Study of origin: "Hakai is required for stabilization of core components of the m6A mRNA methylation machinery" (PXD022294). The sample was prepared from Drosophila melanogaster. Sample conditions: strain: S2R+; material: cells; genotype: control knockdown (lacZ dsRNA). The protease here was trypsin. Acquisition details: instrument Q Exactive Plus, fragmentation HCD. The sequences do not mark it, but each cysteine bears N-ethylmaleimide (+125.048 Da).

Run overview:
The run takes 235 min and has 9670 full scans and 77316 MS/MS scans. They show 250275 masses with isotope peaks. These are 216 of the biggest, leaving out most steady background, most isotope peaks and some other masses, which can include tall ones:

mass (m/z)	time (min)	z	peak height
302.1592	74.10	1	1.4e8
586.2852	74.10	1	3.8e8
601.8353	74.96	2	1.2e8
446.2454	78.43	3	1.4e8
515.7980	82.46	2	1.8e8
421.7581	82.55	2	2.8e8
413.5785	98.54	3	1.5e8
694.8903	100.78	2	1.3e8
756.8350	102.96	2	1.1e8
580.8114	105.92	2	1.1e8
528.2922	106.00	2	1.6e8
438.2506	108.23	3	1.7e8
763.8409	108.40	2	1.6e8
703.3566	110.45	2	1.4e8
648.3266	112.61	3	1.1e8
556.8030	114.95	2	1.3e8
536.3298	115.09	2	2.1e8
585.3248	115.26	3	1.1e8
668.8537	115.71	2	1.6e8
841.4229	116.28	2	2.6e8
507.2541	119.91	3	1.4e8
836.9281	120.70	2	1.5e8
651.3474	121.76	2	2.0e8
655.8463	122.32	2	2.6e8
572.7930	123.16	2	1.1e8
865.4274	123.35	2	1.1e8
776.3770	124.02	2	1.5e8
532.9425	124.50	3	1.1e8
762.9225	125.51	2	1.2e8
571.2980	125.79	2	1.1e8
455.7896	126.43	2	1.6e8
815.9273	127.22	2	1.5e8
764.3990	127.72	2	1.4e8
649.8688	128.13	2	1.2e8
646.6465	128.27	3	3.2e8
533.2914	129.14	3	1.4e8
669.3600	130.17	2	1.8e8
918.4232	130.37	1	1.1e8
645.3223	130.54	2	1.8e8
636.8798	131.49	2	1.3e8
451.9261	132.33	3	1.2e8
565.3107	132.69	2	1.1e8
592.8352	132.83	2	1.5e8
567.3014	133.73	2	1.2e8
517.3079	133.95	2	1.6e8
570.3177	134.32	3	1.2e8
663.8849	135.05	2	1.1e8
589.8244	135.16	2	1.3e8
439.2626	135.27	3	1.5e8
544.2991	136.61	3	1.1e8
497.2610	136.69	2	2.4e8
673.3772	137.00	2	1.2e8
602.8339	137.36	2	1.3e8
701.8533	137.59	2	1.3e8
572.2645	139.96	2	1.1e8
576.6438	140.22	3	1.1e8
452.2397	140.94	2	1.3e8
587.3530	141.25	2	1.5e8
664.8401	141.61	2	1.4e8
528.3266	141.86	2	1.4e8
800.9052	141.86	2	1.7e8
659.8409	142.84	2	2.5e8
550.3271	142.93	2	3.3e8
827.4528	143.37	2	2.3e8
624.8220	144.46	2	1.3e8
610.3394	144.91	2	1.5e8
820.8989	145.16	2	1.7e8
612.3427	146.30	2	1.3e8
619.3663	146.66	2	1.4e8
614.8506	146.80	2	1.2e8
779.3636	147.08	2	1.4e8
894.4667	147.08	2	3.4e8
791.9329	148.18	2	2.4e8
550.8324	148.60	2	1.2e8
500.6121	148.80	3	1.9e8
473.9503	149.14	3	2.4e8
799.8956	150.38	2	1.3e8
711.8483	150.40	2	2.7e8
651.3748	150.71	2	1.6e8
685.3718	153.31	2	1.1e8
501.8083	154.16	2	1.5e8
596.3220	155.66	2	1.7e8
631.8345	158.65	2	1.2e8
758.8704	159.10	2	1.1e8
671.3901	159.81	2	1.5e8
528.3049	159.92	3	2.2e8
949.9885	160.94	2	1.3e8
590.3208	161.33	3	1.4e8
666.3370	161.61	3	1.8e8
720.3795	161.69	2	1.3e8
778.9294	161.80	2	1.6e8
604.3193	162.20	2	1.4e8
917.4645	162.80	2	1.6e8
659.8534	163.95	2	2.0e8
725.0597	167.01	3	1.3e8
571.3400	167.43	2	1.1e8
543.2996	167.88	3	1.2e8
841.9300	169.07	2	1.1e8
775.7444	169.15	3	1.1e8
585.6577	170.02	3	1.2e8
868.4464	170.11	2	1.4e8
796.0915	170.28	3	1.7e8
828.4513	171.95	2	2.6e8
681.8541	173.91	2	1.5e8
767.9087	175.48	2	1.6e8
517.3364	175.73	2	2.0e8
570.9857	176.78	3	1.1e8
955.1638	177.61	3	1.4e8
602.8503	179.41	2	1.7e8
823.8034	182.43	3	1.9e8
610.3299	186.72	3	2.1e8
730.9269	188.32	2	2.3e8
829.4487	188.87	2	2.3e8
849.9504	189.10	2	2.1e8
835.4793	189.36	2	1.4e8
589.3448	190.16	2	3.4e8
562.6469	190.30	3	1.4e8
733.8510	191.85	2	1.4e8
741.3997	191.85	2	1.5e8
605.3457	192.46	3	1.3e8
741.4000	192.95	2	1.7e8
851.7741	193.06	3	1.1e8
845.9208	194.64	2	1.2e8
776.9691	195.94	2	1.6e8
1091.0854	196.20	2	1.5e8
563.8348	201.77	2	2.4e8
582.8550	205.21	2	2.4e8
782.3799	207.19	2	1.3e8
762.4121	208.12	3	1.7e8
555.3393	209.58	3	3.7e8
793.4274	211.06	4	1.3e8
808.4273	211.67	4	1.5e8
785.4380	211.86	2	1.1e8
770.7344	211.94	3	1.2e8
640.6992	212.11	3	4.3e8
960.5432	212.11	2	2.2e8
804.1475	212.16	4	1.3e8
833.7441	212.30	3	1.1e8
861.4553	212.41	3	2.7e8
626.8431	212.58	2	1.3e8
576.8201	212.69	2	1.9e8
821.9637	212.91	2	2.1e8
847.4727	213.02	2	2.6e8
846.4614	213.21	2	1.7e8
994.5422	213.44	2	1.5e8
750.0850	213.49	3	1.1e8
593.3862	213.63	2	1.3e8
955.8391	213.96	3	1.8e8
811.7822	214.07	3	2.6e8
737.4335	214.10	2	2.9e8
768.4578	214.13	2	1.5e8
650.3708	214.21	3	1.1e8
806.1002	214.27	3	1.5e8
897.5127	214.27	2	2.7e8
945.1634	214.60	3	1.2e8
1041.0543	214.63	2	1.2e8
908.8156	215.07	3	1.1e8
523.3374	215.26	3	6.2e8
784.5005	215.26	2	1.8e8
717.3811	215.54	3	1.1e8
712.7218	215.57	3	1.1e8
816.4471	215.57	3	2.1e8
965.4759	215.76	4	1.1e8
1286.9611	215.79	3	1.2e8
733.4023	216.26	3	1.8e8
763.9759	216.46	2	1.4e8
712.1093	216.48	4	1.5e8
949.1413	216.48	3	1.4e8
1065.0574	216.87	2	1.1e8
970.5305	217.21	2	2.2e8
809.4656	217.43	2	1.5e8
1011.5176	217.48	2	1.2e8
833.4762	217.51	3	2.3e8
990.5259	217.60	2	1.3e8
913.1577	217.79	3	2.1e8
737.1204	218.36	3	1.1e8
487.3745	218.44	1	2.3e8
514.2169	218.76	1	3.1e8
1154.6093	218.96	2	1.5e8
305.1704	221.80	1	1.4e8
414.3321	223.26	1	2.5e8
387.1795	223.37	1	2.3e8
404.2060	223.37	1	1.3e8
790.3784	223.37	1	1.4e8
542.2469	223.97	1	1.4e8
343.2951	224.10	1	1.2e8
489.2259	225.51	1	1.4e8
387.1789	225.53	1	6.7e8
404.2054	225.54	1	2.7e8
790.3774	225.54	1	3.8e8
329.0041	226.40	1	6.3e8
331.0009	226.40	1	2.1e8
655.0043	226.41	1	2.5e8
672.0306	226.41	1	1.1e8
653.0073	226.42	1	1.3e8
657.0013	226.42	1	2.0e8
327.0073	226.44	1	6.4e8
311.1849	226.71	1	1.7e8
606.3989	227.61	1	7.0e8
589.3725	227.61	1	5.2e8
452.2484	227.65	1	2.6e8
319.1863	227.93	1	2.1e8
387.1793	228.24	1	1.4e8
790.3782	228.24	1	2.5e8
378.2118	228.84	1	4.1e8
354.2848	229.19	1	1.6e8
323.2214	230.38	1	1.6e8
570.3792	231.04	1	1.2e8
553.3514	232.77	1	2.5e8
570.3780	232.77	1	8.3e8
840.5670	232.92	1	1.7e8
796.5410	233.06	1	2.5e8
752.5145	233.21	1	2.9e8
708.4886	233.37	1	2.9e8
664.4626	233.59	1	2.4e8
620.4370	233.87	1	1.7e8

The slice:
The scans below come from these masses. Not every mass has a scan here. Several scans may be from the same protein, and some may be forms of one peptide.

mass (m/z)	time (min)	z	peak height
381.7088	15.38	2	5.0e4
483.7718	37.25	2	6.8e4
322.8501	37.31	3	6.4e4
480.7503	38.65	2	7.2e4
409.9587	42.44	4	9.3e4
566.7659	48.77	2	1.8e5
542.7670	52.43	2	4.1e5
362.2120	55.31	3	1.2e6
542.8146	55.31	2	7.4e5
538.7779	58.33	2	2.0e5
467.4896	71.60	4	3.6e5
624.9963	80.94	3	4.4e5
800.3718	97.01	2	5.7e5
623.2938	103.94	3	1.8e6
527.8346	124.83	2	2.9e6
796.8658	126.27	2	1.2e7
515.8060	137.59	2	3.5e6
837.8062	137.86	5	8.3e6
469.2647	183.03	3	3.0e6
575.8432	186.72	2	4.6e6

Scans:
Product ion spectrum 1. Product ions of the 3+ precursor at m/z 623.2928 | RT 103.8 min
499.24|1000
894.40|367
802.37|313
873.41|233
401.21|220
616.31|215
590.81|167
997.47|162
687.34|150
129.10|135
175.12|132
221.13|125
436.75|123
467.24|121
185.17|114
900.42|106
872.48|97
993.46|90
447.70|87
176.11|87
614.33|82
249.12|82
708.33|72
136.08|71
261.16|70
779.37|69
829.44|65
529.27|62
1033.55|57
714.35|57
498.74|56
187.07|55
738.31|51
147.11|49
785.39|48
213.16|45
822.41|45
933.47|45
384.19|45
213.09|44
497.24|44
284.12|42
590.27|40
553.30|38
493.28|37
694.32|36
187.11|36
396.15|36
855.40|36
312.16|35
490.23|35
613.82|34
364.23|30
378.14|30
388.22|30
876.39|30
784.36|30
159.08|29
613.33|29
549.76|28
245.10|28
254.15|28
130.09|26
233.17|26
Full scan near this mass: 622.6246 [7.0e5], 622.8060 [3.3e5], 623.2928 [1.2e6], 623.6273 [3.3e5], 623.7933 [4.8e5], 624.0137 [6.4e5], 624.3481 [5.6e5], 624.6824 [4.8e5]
Interpretation: GVGHDLEADVADASQPER isolated at M+2 (confidence 0.99)
Annotation: y1 (175.12) | y3 (401.21) | y4 (529.27) | y5 (616.31) | y6 (687.34) | y7 (802.37) | y8 (873.41) | y16^2+ (855.40) | b7 (708.33) | b8 (779.37) | b9 (894.40) | b9^2+ (447.70) | b10 (993.46) | b10^2+ (497.24) | b12^2+ (590.27) | y3-NH3 (384.19) | y7-H2O (784.36) | b9-H2O (876.39) | a2 (129.10)

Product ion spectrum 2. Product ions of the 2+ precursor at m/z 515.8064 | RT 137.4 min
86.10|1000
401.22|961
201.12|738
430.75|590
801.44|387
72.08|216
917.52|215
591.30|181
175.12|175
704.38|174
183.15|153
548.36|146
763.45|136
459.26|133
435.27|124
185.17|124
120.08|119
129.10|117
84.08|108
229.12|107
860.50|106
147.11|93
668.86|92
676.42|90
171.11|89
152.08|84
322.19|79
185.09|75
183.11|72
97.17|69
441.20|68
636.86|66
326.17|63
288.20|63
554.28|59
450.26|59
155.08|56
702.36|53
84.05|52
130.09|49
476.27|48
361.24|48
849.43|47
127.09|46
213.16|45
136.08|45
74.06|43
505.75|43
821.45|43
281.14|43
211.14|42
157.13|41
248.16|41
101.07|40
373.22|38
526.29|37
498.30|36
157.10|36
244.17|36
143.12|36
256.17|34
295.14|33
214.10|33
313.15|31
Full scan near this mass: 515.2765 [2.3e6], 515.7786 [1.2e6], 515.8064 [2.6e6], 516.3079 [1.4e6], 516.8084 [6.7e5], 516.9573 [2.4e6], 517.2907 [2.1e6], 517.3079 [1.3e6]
Interpretation: IGPSQILFR (confidence 0.99)
Annotation: y1 (175.12) | y2 (322.19) | y3 (435.27) | y4 (548.36) | y5 (676.42) | y6 (763.45) | y7 (860.50) | y7^2+ (430.75) | y8 (917.52) | y8^2+ (459.26) | b2 (171.11) | y6-H2O^2+ (373.22) | y8-H2O^2+ (450.26) | a2 (143.12) | int(PSQ-H2O) (295.14) | int(PSQ) (313.15) | imm(Q-NH3) (84.05) | imm(L/I) (86.10) | imm(Q) (101.07) | imm(F) (120.08)

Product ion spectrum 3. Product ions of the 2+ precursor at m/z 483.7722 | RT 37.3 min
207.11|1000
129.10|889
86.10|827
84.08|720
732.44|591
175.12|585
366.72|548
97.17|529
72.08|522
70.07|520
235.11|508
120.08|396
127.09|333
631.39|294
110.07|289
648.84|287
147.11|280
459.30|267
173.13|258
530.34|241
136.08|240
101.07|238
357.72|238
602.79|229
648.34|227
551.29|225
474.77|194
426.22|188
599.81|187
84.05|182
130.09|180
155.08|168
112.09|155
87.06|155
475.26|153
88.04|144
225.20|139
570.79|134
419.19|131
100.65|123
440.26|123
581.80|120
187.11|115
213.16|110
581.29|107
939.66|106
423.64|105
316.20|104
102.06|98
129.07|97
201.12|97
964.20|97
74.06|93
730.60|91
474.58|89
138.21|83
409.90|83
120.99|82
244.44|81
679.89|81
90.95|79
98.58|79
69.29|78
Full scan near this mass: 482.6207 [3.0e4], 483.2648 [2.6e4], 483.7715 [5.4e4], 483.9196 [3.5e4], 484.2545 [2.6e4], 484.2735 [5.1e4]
Interpretation: SFTTAGVKR (confidence 0.99)
Annotation: y1 (175.12) | y4 (459.30) | y5 (530.34) | y6 (631.39) | y6^2+ (316.20) | y7 (732.44) | y7^2+ (366.72) | y8^2+ (440.26) | b2 (235.11) | y7-H2O^2+ (357.72) | b4-H2O (419.19) | a2 (207.11) | p-H2O^2+ (474.77) | p-NH3^2+ (475.26) | imm(V) (72.08) | imm(T) (74.06) | imm(K-NH3) (84.08) | imm(R-NH3) (112.09) | imm(F) (120.08)

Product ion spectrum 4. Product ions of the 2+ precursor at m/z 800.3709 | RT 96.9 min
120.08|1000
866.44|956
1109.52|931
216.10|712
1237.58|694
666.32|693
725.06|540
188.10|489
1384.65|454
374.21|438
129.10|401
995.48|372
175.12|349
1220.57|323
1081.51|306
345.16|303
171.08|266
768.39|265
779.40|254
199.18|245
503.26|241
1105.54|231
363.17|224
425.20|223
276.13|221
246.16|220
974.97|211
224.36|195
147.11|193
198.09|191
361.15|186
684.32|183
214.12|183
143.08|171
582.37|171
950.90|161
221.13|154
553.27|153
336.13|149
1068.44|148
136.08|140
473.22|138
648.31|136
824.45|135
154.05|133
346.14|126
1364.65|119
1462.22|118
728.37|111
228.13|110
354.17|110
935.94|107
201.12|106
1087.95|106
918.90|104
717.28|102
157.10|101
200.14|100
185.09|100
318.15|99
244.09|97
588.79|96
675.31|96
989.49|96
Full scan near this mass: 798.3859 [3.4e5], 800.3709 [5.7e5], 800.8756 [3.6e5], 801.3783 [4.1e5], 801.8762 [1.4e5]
Interpretation: NTFQNESLYEGAAR (confidence 0.99)
Annotation: y1 (175.12) | y2 (246.16) | y4 (374.21) | y5 (503.26) | y6 (666.32) | y7 (779.40) | y8 (866.44) | y9 (995.48) | y10 (1109.52) | y11 (1237.58) | y12 (1384.65) | b2 (216.10) | b3 (363.17) | y6-H2O (648.31) | y11-NH3 (1220.57) | y12-NH3^2+ (684.32) | b2-H2O (198.09) | b3-H2O (345.16) | b3-NH3 (346.14) | b4-H2O (473.22) | b6-NH3 (717.28) | a2 (188.10) | int(AA) (143.08) | int(SL) (201.12) | int(NE) (244.09) | int(FQ) (276.13) | imm(F) (120.08) | imm(Y) (136.08)

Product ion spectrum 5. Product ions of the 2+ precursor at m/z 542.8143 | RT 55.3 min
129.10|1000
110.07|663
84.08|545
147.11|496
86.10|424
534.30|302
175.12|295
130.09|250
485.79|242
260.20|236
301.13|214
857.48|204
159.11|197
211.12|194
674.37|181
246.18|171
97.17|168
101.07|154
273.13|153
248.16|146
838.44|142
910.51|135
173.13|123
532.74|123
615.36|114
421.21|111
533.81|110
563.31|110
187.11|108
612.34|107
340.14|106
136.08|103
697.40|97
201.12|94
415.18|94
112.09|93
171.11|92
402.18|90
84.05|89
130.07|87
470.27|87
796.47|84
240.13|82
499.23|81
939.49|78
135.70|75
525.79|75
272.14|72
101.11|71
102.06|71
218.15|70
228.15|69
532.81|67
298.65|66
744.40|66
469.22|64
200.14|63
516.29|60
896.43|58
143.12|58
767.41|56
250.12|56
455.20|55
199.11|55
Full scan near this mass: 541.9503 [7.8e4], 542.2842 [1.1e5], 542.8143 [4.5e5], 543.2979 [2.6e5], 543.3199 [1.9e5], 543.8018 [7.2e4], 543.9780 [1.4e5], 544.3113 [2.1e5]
Interpretation: ARLEVQVNR (confidence 0.99)
Annotation: y1 (175.12) | y4 (516.29) | y5 (615.36) | y6 (744.40) | y7 (857.48) | b2 (228.15) | b4 (470.27) | b6 (697.40) | b7 (796.47) | b8 (910.51) | y2-NH3 (272.14) | b2-NH3 (211.12) | p-H2O^2+ (533.81) | p-NH3^2+ (534.30) | imm(E-H2O) (84.05) | imm(L/I) (86.10) | imm(Q) (101.07) | imm(E) (102.06) | imm(R-NH3) (112.09)

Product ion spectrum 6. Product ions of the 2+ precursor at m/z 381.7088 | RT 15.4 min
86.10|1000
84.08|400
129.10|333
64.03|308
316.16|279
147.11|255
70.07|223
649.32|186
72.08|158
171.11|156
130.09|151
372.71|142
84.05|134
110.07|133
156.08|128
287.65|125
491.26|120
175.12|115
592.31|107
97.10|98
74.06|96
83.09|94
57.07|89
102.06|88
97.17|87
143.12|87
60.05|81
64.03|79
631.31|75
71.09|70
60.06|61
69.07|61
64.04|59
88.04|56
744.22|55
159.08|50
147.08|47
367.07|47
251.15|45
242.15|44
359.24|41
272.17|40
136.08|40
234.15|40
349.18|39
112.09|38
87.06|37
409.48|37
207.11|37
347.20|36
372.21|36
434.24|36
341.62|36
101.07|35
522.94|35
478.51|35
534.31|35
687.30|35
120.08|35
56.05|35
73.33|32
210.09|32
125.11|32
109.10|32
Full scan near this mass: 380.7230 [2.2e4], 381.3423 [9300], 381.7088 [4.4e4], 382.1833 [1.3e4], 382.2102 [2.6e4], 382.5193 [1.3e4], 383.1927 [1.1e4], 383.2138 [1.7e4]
Interpretation: LGTGSTAR (confidence 0.95)
Annotation: y1 (175.12) | y3 (347.20) | y4 (434.24) | y5 (491.26) | y6 (592.31) | y7 (649.32) | b2 (171.11) | y6-H2O^2+ (287.65) | y7-H2O (631.31) | y7-H2O^2+ (316.16) | a2 (143.12) | p-H2O^2+ (372.71) | imm(S) (60.05) | imm(T) (74.06) | imm(L/I) (86.10) | imm(R-NH3) (112.09)

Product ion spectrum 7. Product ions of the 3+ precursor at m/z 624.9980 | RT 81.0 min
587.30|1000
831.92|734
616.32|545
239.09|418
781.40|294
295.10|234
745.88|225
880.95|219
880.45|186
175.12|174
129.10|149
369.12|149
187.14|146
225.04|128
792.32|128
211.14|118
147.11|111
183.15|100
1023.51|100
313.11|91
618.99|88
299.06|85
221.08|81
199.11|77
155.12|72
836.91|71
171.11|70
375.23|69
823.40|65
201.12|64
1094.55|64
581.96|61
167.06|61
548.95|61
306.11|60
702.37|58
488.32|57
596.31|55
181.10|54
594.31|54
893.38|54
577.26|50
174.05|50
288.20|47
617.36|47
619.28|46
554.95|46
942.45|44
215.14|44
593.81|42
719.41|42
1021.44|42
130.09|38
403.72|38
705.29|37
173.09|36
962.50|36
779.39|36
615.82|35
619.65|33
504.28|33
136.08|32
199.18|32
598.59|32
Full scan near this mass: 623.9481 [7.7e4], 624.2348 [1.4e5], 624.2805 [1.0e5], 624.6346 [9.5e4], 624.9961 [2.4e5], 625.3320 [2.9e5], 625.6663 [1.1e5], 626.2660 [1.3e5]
Interpretation: LPTASSGRDEENKLSLR (confidence 0.99)
Annotation: y1 (175.12) | y2 (288.20) | y3 (375.23) | y4 (488.32) | y12^2+ (702.37) | y13^2+ (745.88) | y14^2+ (781.40) | y15^2+ (831.92) | y15^3+ (554.95) | y16^2+ (880.45) | y16^3+ (587.30) | b2 (211.14) | y15-NH3^2+ (823.40) | b7-H2O (596.31) | a2 (183.15) | p-H2O^3+ (618.99) | y16^2+ isotope (880.95)

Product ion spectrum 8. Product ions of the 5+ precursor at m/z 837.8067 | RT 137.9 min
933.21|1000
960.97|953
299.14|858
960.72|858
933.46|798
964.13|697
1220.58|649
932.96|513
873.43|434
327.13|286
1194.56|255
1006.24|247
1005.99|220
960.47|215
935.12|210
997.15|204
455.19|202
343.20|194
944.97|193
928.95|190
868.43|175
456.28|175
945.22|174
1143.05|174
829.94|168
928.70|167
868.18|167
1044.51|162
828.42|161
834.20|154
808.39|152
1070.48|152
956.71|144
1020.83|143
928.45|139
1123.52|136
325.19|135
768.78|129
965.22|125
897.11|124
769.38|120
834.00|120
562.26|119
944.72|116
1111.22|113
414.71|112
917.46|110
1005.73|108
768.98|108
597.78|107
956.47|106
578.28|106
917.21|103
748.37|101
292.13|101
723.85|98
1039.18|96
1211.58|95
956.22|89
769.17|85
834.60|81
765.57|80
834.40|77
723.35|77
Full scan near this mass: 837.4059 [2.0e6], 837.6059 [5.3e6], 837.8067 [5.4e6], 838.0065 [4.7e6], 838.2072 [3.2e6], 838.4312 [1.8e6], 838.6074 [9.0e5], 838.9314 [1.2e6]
Interpretation: no confident match

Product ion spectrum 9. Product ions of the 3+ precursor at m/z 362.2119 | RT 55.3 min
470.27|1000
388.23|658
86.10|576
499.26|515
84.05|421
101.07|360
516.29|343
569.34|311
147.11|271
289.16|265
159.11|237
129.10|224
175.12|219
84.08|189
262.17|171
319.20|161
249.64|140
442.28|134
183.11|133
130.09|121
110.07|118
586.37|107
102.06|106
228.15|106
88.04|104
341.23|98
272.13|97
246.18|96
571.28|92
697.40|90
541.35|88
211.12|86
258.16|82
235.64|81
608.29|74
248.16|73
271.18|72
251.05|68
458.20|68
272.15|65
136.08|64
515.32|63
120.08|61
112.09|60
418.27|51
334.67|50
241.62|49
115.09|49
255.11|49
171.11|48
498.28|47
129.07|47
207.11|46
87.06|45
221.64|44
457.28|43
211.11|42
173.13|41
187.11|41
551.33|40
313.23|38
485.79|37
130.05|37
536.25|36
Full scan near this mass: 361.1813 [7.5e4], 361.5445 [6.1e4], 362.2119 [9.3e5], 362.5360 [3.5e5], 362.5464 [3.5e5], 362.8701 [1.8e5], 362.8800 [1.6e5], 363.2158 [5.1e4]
The same neutral mass as scan 5, at another charge and at about the same time. The peaks in common include scan 5's b2, b4, b6, y1 and y4.
Interpretation: ARLEVQVNR (confidence 0.99)
Annotation: y1 (175.12) | y2 (289.16) | y3 (388.23) | y4 (516.29) | b2 (228.15) | b3 (341.23) | b4 (470.27) | b4^2+ (235.64) | b5 (569.34) | b6 (697.40) | y2-NH3 (272.13) | y4-H2O (498.28) | y4-NH3 (499.26) | b2-NH3 (211.12) | b5-H2O (551.33) | a3 (313.23) | a4 (442.28) | a5 (541.35) | imm(E-H2O) (84.05) | imm(L/I) (86.10) | imm(N) (87.06) | imm(Q) (101.07) | imm(E) (102.06) | imm(R-NH3) (112.09)
Probable co-eluting peptide: DGERLPVATK/3 at m/z 362.54, with y1 (147.11) | y2 (248.16) | y3 (319.20) | y4 (418.27) | b4 (458.20) | y5 (515.32) | b5 (571.28)

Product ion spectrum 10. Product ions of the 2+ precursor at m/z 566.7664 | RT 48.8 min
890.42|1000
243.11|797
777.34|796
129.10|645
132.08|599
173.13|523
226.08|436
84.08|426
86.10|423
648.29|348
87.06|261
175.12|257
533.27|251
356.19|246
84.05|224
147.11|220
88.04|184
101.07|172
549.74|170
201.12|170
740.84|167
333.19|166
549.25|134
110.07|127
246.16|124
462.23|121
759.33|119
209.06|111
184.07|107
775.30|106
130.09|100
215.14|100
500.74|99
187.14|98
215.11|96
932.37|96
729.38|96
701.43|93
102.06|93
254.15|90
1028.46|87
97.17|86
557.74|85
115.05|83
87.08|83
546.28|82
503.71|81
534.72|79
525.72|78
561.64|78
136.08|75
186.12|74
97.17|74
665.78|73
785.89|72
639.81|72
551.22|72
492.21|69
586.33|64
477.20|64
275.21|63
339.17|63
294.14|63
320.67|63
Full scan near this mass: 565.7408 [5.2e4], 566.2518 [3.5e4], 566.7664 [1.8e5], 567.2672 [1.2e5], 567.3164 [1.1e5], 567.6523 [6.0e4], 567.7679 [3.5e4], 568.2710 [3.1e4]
Interpretation: NQLEDAESAR (confidence 0.99)
Annotation: y1 (175.12) | y2 (246.16) | y3 (333.19) | y4 (462.23) | y5 (533.27) | y6 (648.29) | y7 (777.34) | y8 (890.42) | b2 (243.11) | b3 (356.19) | y7-H2O (759.33) | y9-H2O^2+ (500.74) | b2-NH3 (226.08) | b3-NH3 (339.17) | a1 (87.06) | a2 (215.11) | imm(E-H2O) (84.05) | imm(L/I) (86.10) | imm(D) (88.04) | imm(Q) (101.07) | imm(E) (102.06)

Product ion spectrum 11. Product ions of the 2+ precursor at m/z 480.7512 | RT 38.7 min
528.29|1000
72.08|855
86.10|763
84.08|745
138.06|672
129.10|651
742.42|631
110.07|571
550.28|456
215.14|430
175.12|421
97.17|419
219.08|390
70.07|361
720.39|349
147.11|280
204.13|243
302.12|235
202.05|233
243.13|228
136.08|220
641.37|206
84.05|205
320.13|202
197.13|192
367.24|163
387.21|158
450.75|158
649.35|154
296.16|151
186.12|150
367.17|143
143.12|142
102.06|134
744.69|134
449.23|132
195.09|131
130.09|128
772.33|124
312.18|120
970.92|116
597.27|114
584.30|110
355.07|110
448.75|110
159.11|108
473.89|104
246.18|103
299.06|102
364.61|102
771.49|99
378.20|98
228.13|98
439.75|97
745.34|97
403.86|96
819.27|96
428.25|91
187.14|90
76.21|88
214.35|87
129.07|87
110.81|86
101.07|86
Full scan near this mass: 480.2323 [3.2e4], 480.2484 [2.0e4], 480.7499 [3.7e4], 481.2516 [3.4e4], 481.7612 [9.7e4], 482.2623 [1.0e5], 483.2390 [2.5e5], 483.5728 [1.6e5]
Interpretation: AM(ox)TLPANAR (confidence 0.65)
Annotation: y1 (175.12) | y5 (528.29) | y6 (641.37) | y7 (742.42) | b2 (219.08) | b3 (320.13) | b3-H2O (302.12) | p-CH4SO^2+ (448.75) | imm(P) (70.07) | imm(L/I) (86.10)

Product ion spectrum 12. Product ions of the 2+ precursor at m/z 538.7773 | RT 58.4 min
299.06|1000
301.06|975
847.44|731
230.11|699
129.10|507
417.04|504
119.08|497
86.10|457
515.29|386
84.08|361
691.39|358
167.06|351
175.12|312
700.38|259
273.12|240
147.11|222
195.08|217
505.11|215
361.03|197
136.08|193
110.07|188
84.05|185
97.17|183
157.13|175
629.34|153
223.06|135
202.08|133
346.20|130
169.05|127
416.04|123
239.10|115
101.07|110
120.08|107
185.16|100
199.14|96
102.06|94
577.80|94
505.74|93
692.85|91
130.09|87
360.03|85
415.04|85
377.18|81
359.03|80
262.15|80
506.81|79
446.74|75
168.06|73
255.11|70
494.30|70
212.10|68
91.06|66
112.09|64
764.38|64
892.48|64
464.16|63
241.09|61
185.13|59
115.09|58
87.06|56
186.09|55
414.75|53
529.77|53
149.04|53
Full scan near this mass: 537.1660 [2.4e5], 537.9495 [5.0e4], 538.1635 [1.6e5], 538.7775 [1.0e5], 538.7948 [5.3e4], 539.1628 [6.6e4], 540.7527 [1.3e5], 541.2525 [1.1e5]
Interpretation: TQFANPTAAR (confidence 0.99)
Annotation: y1 (175.12) | y5 (515.29) | y6 (629.34) | y7 (700.38) | y8 (847.44) | b2 (230.11) | b3 (377.18) | b2-H2O (212.10) | p-H2O^2+ (529.77) | imm(Q-NH3) (84.05) | imm(N) (87.06) | imm(Q) (101.07) | imm(R-NH3) (112.09) | imm(F) (120.08)

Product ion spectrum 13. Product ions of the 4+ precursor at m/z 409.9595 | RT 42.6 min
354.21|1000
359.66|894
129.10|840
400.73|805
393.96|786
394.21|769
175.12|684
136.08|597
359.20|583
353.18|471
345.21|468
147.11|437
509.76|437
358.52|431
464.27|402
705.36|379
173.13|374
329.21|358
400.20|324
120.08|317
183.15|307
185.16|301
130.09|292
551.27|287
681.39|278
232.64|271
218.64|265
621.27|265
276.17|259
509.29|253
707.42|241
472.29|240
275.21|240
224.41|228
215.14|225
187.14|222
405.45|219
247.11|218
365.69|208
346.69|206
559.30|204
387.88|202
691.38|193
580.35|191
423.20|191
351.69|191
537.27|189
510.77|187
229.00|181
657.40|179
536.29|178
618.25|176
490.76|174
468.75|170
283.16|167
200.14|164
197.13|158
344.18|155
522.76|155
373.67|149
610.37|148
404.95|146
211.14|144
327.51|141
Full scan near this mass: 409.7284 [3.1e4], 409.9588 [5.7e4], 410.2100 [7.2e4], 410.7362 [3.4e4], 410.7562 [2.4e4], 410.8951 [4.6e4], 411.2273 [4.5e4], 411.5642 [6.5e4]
Interpretation: RLGHEHSFHIM(ox)TR (confidence 0.99)
Annotation: y1 (175.12) | y2 (276.17) | y3 (423.20) | y4 (536.29) | y8^2+ (522.76) | b4 (464.27) | b4^2+ (232.64) | b6^2+ (365.69) | b9^2+ (551.27) | y3-CH4SO (359.20) | y4-CH4SO (472.29) | y8-CH4SO^2+ (490.76) | b7-H2O^2+ (400.20) | p-CH4SO^4+ (393.96) | p-H2O^4+ (405.45) | imm(F) (120.08) | p-CH4SO^4+ isotope (394.21)

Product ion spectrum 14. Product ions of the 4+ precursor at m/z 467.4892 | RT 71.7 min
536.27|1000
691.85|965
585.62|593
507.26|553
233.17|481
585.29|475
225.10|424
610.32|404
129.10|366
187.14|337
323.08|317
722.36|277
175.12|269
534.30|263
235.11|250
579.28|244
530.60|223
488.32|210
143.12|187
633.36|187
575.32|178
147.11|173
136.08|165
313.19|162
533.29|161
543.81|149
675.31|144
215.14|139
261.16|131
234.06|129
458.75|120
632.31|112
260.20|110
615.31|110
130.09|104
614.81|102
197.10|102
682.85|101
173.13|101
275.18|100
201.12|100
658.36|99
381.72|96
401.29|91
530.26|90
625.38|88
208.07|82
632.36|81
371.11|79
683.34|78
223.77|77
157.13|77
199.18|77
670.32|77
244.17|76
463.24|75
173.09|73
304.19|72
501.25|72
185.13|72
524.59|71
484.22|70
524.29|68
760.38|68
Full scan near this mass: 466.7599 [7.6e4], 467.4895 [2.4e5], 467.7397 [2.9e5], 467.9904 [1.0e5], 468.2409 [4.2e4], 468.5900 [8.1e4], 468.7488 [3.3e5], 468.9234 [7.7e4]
Interpretation: LFSHYGDREHHSLLR (confidence 0.99)
Annotation: y1 (175.12) | y3 (401.29) | y4 (488.32) | y5 (625.38) | y5^2+ (313.19) | y6^2+ (381.72) | y8^2+ (524.29) | y10^2+ (610.32) | y11^2+ (691.85) | y12^2+ (760.38) | y12^3+ (507.26) | y13^3+ (536.27) | y14^3+ (585.29) | b2 (261.16) | y5-H2O^2+ (304.19) | y11-H2O^2+ (682.85) | y11-NH3^2+ (683.34) | a2 (233.17) | int(SL-CO) (173.13) | int(SH-CO) (197.10) | int(SL) (201.12) | int(SH) (225.10) | int(FS) (235.11) | imm(Y) (136.08) | y14^3+ isotope (585.62)

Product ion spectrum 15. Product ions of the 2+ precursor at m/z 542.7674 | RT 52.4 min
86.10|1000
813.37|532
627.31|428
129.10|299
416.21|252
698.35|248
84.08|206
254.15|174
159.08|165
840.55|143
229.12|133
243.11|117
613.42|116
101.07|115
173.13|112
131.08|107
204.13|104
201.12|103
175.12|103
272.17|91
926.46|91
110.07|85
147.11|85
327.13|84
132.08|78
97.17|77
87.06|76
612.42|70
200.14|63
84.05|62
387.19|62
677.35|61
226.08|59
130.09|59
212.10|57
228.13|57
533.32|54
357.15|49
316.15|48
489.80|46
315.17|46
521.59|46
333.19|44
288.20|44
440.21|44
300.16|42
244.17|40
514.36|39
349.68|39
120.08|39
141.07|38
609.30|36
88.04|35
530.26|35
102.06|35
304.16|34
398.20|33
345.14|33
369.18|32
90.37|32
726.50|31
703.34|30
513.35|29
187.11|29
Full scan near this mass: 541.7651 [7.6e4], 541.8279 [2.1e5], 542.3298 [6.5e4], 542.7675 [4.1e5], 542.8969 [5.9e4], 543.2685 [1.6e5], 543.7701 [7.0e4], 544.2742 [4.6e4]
Interpretation: no peptide assigned

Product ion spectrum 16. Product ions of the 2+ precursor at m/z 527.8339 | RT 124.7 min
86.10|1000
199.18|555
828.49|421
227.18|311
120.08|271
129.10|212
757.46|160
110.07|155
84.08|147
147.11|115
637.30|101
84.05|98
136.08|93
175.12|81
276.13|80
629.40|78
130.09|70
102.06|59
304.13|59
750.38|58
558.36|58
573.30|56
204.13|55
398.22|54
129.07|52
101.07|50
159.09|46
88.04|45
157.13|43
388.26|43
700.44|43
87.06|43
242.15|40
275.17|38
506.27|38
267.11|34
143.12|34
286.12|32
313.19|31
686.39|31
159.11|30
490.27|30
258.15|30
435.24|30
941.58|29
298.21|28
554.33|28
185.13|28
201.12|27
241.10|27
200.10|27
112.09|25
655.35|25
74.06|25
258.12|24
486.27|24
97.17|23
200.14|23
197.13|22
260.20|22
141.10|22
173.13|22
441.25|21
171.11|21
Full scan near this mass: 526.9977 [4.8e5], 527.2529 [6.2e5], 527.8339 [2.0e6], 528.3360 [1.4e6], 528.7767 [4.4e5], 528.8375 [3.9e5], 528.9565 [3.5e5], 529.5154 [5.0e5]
Interpretation: LLAGAAGLLQK (confidence 0.99)
Annotation: y1 (147.11) | y2 (275.17) | y3 (388.26) | y5 (558.36) | y6 (629.40) | y7 (700.44) | y8 (757.46) | y9 (828.49) | y10 (941.58) | b2 (227.18) | b3 (298.21) | b7 (554.33) | y1-H2O (129.10) | y1-NH3 (130.09) | y2-NH3 (258.15) | a2 (199.18) | int(AG) (129.07) | int(GL-CO) (143.12) | int(LA-CO) (157.13) | int(GL) (171.11) | int(LA) (185.13) | int(AGA) (200.10) | int(LQ) (242.15) | int(LAGA) (313.19) | imm(Q-NH3) (84.05) | imm(K-NH3) (84.08) | imm(L/I) (86.10) | imm(Q) (101.07)

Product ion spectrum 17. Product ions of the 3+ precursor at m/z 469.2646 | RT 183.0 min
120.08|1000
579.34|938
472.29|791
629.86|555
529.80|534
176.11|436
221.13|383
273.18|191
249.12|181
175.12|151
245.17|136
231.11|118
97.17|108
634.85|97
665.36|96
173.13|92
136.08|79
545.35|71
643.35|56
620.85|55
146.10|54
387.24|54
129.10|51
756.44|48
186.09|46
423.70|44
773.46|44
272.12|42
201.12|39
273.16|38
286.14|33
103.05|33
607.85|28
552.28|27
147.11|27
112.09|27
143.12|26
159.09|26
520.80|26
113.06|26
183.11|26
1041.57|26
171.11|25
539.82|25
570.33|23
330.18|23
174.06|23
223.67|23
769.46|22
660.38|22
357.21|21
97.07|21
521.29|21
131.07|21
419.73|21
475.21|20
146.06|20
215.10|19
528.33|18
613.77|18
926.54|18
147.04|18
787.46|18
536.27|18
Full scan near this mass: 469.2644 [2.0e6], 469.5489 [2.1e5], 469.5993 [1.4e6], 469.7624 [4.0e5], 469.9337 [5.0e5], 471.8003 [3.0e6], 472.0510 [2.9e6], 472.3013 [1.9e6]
Interpretation: FTVDGIIDTLRR (confidence 0.99)
Annotation: y1 (175.12) | y4 (545.35) | y4^2+ (273.18) | y5 (660.38) | y6 (773.46) | y6^2+ (387.24) | y8^2+ (472.29) | y9^2+ (529.80) | y10^2+ (579.34) | y11^2+ (629.86) | b2 (249.12) | y4-NH3 (528.33) | y5-NH3 (643.35) | y6-NH3 (756.44) | y8-NH3 (926.54) | y9-NH3 (1041.57) | y9-H2O^2+ (520.80) | y9-NH3^2+ (521.29) | y10-H2O^2+ (570.33) | y11-H2O^2+ (620.85) | b2-H2O (231.11) | b3-H2O (330.18) | a2 (221.13) | int(GI-CO) (143.12) | int(GI) (171.11) | int(TV-CO) (173.13) | int(TV-H2O) (183.11) | int(TV) (201.12) | int(VD) (215.10) | int(VDG) (272.12) | int(DGI) (286.14) | imm(R-NH3) (112.09) | imm(F) (120.08)

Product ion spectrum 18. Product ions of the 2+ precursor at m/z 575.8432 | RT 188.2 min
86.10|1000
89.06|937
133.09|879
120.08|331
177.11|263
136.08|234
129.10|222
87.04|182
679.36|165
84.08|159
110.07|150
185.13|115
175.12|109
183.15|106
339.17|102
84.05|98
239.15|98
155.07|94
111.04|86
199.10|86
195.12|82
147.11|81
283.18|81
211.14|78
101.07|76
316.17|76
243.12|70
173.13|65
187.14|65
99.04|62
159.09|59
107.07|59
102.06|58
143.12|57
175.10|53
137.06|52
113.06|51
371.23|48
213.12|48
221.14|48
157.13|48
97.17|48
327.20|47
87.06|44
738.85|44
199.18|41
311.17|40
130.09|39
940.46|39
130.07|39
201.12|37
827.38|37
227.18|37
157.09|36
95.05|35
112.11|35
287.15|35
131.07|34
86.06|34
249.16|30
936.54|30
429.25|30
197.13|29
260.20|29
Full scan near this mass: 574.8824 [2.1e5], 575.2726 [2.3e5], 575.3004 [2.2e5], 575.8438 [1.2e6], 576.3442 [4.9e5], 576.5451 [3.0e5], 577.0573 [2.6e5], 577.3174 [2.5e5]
Interpretation: not identified

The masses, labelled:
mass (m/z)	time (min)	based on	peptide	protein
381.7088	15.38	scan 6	LGTGSTAR	Mhcl
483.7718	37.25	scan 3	SFTTAGVKR	Mhcl
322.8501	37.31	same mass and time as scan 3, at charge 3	SFTTAGVKR	Mhcl
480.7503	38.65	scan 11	AM(ox)TLPANAR (uncertain)	Mhcl, if the peptide is right
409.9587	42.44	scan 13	RLGHEHSFHIM(ox)TR	Mhcl
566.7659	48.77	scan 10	NQLEDAESAR	Mhcl
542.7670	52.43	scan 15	not assigned	-
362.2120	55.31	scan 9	ARLEVQVNR	Mhcl
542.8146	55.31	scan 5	ARLEVQVNR	Mhcl
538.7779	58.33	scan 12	TQFANPTAAR	Mhcl
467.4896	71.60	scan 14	LFSHYGDREHHSLLR	Mhcl
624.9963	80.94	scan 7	LPTASSGRDEENKLSLR	Mhcl
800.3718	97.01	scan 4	NTFQNESLYEGAAR	Mhcl
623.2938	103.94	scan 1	GVGHDLEADVADASQPER isolated at M+2	Mhcl
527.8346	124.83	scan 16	LLAGAAGLLQK	Mhcl
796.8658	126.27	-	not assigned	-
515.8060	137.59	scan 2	IGPSQILFR	Mhcl
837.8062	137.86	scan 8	not assigned	-
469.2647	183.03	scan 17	FTVDGIIDTLRR	Mhcl
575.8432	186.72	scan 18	not assigned	-

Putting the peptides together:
- Scans 1, 2, 3, 4, 5, 6, 7, 9, 10, 12, 13, 14, 16 and 17: 13 peptides of Myosin heavy chain-like, isoform B (Mhcl, Q8INC3). These scans cover residues 201-214, 489-506, 521-537, 743-766, 836-853, 1055-1069, 1159-1167, 1176-1187, 1297-1305, 1827-1836 and 1978-1986 of its 2194 residues. Scan 11 may belong here too.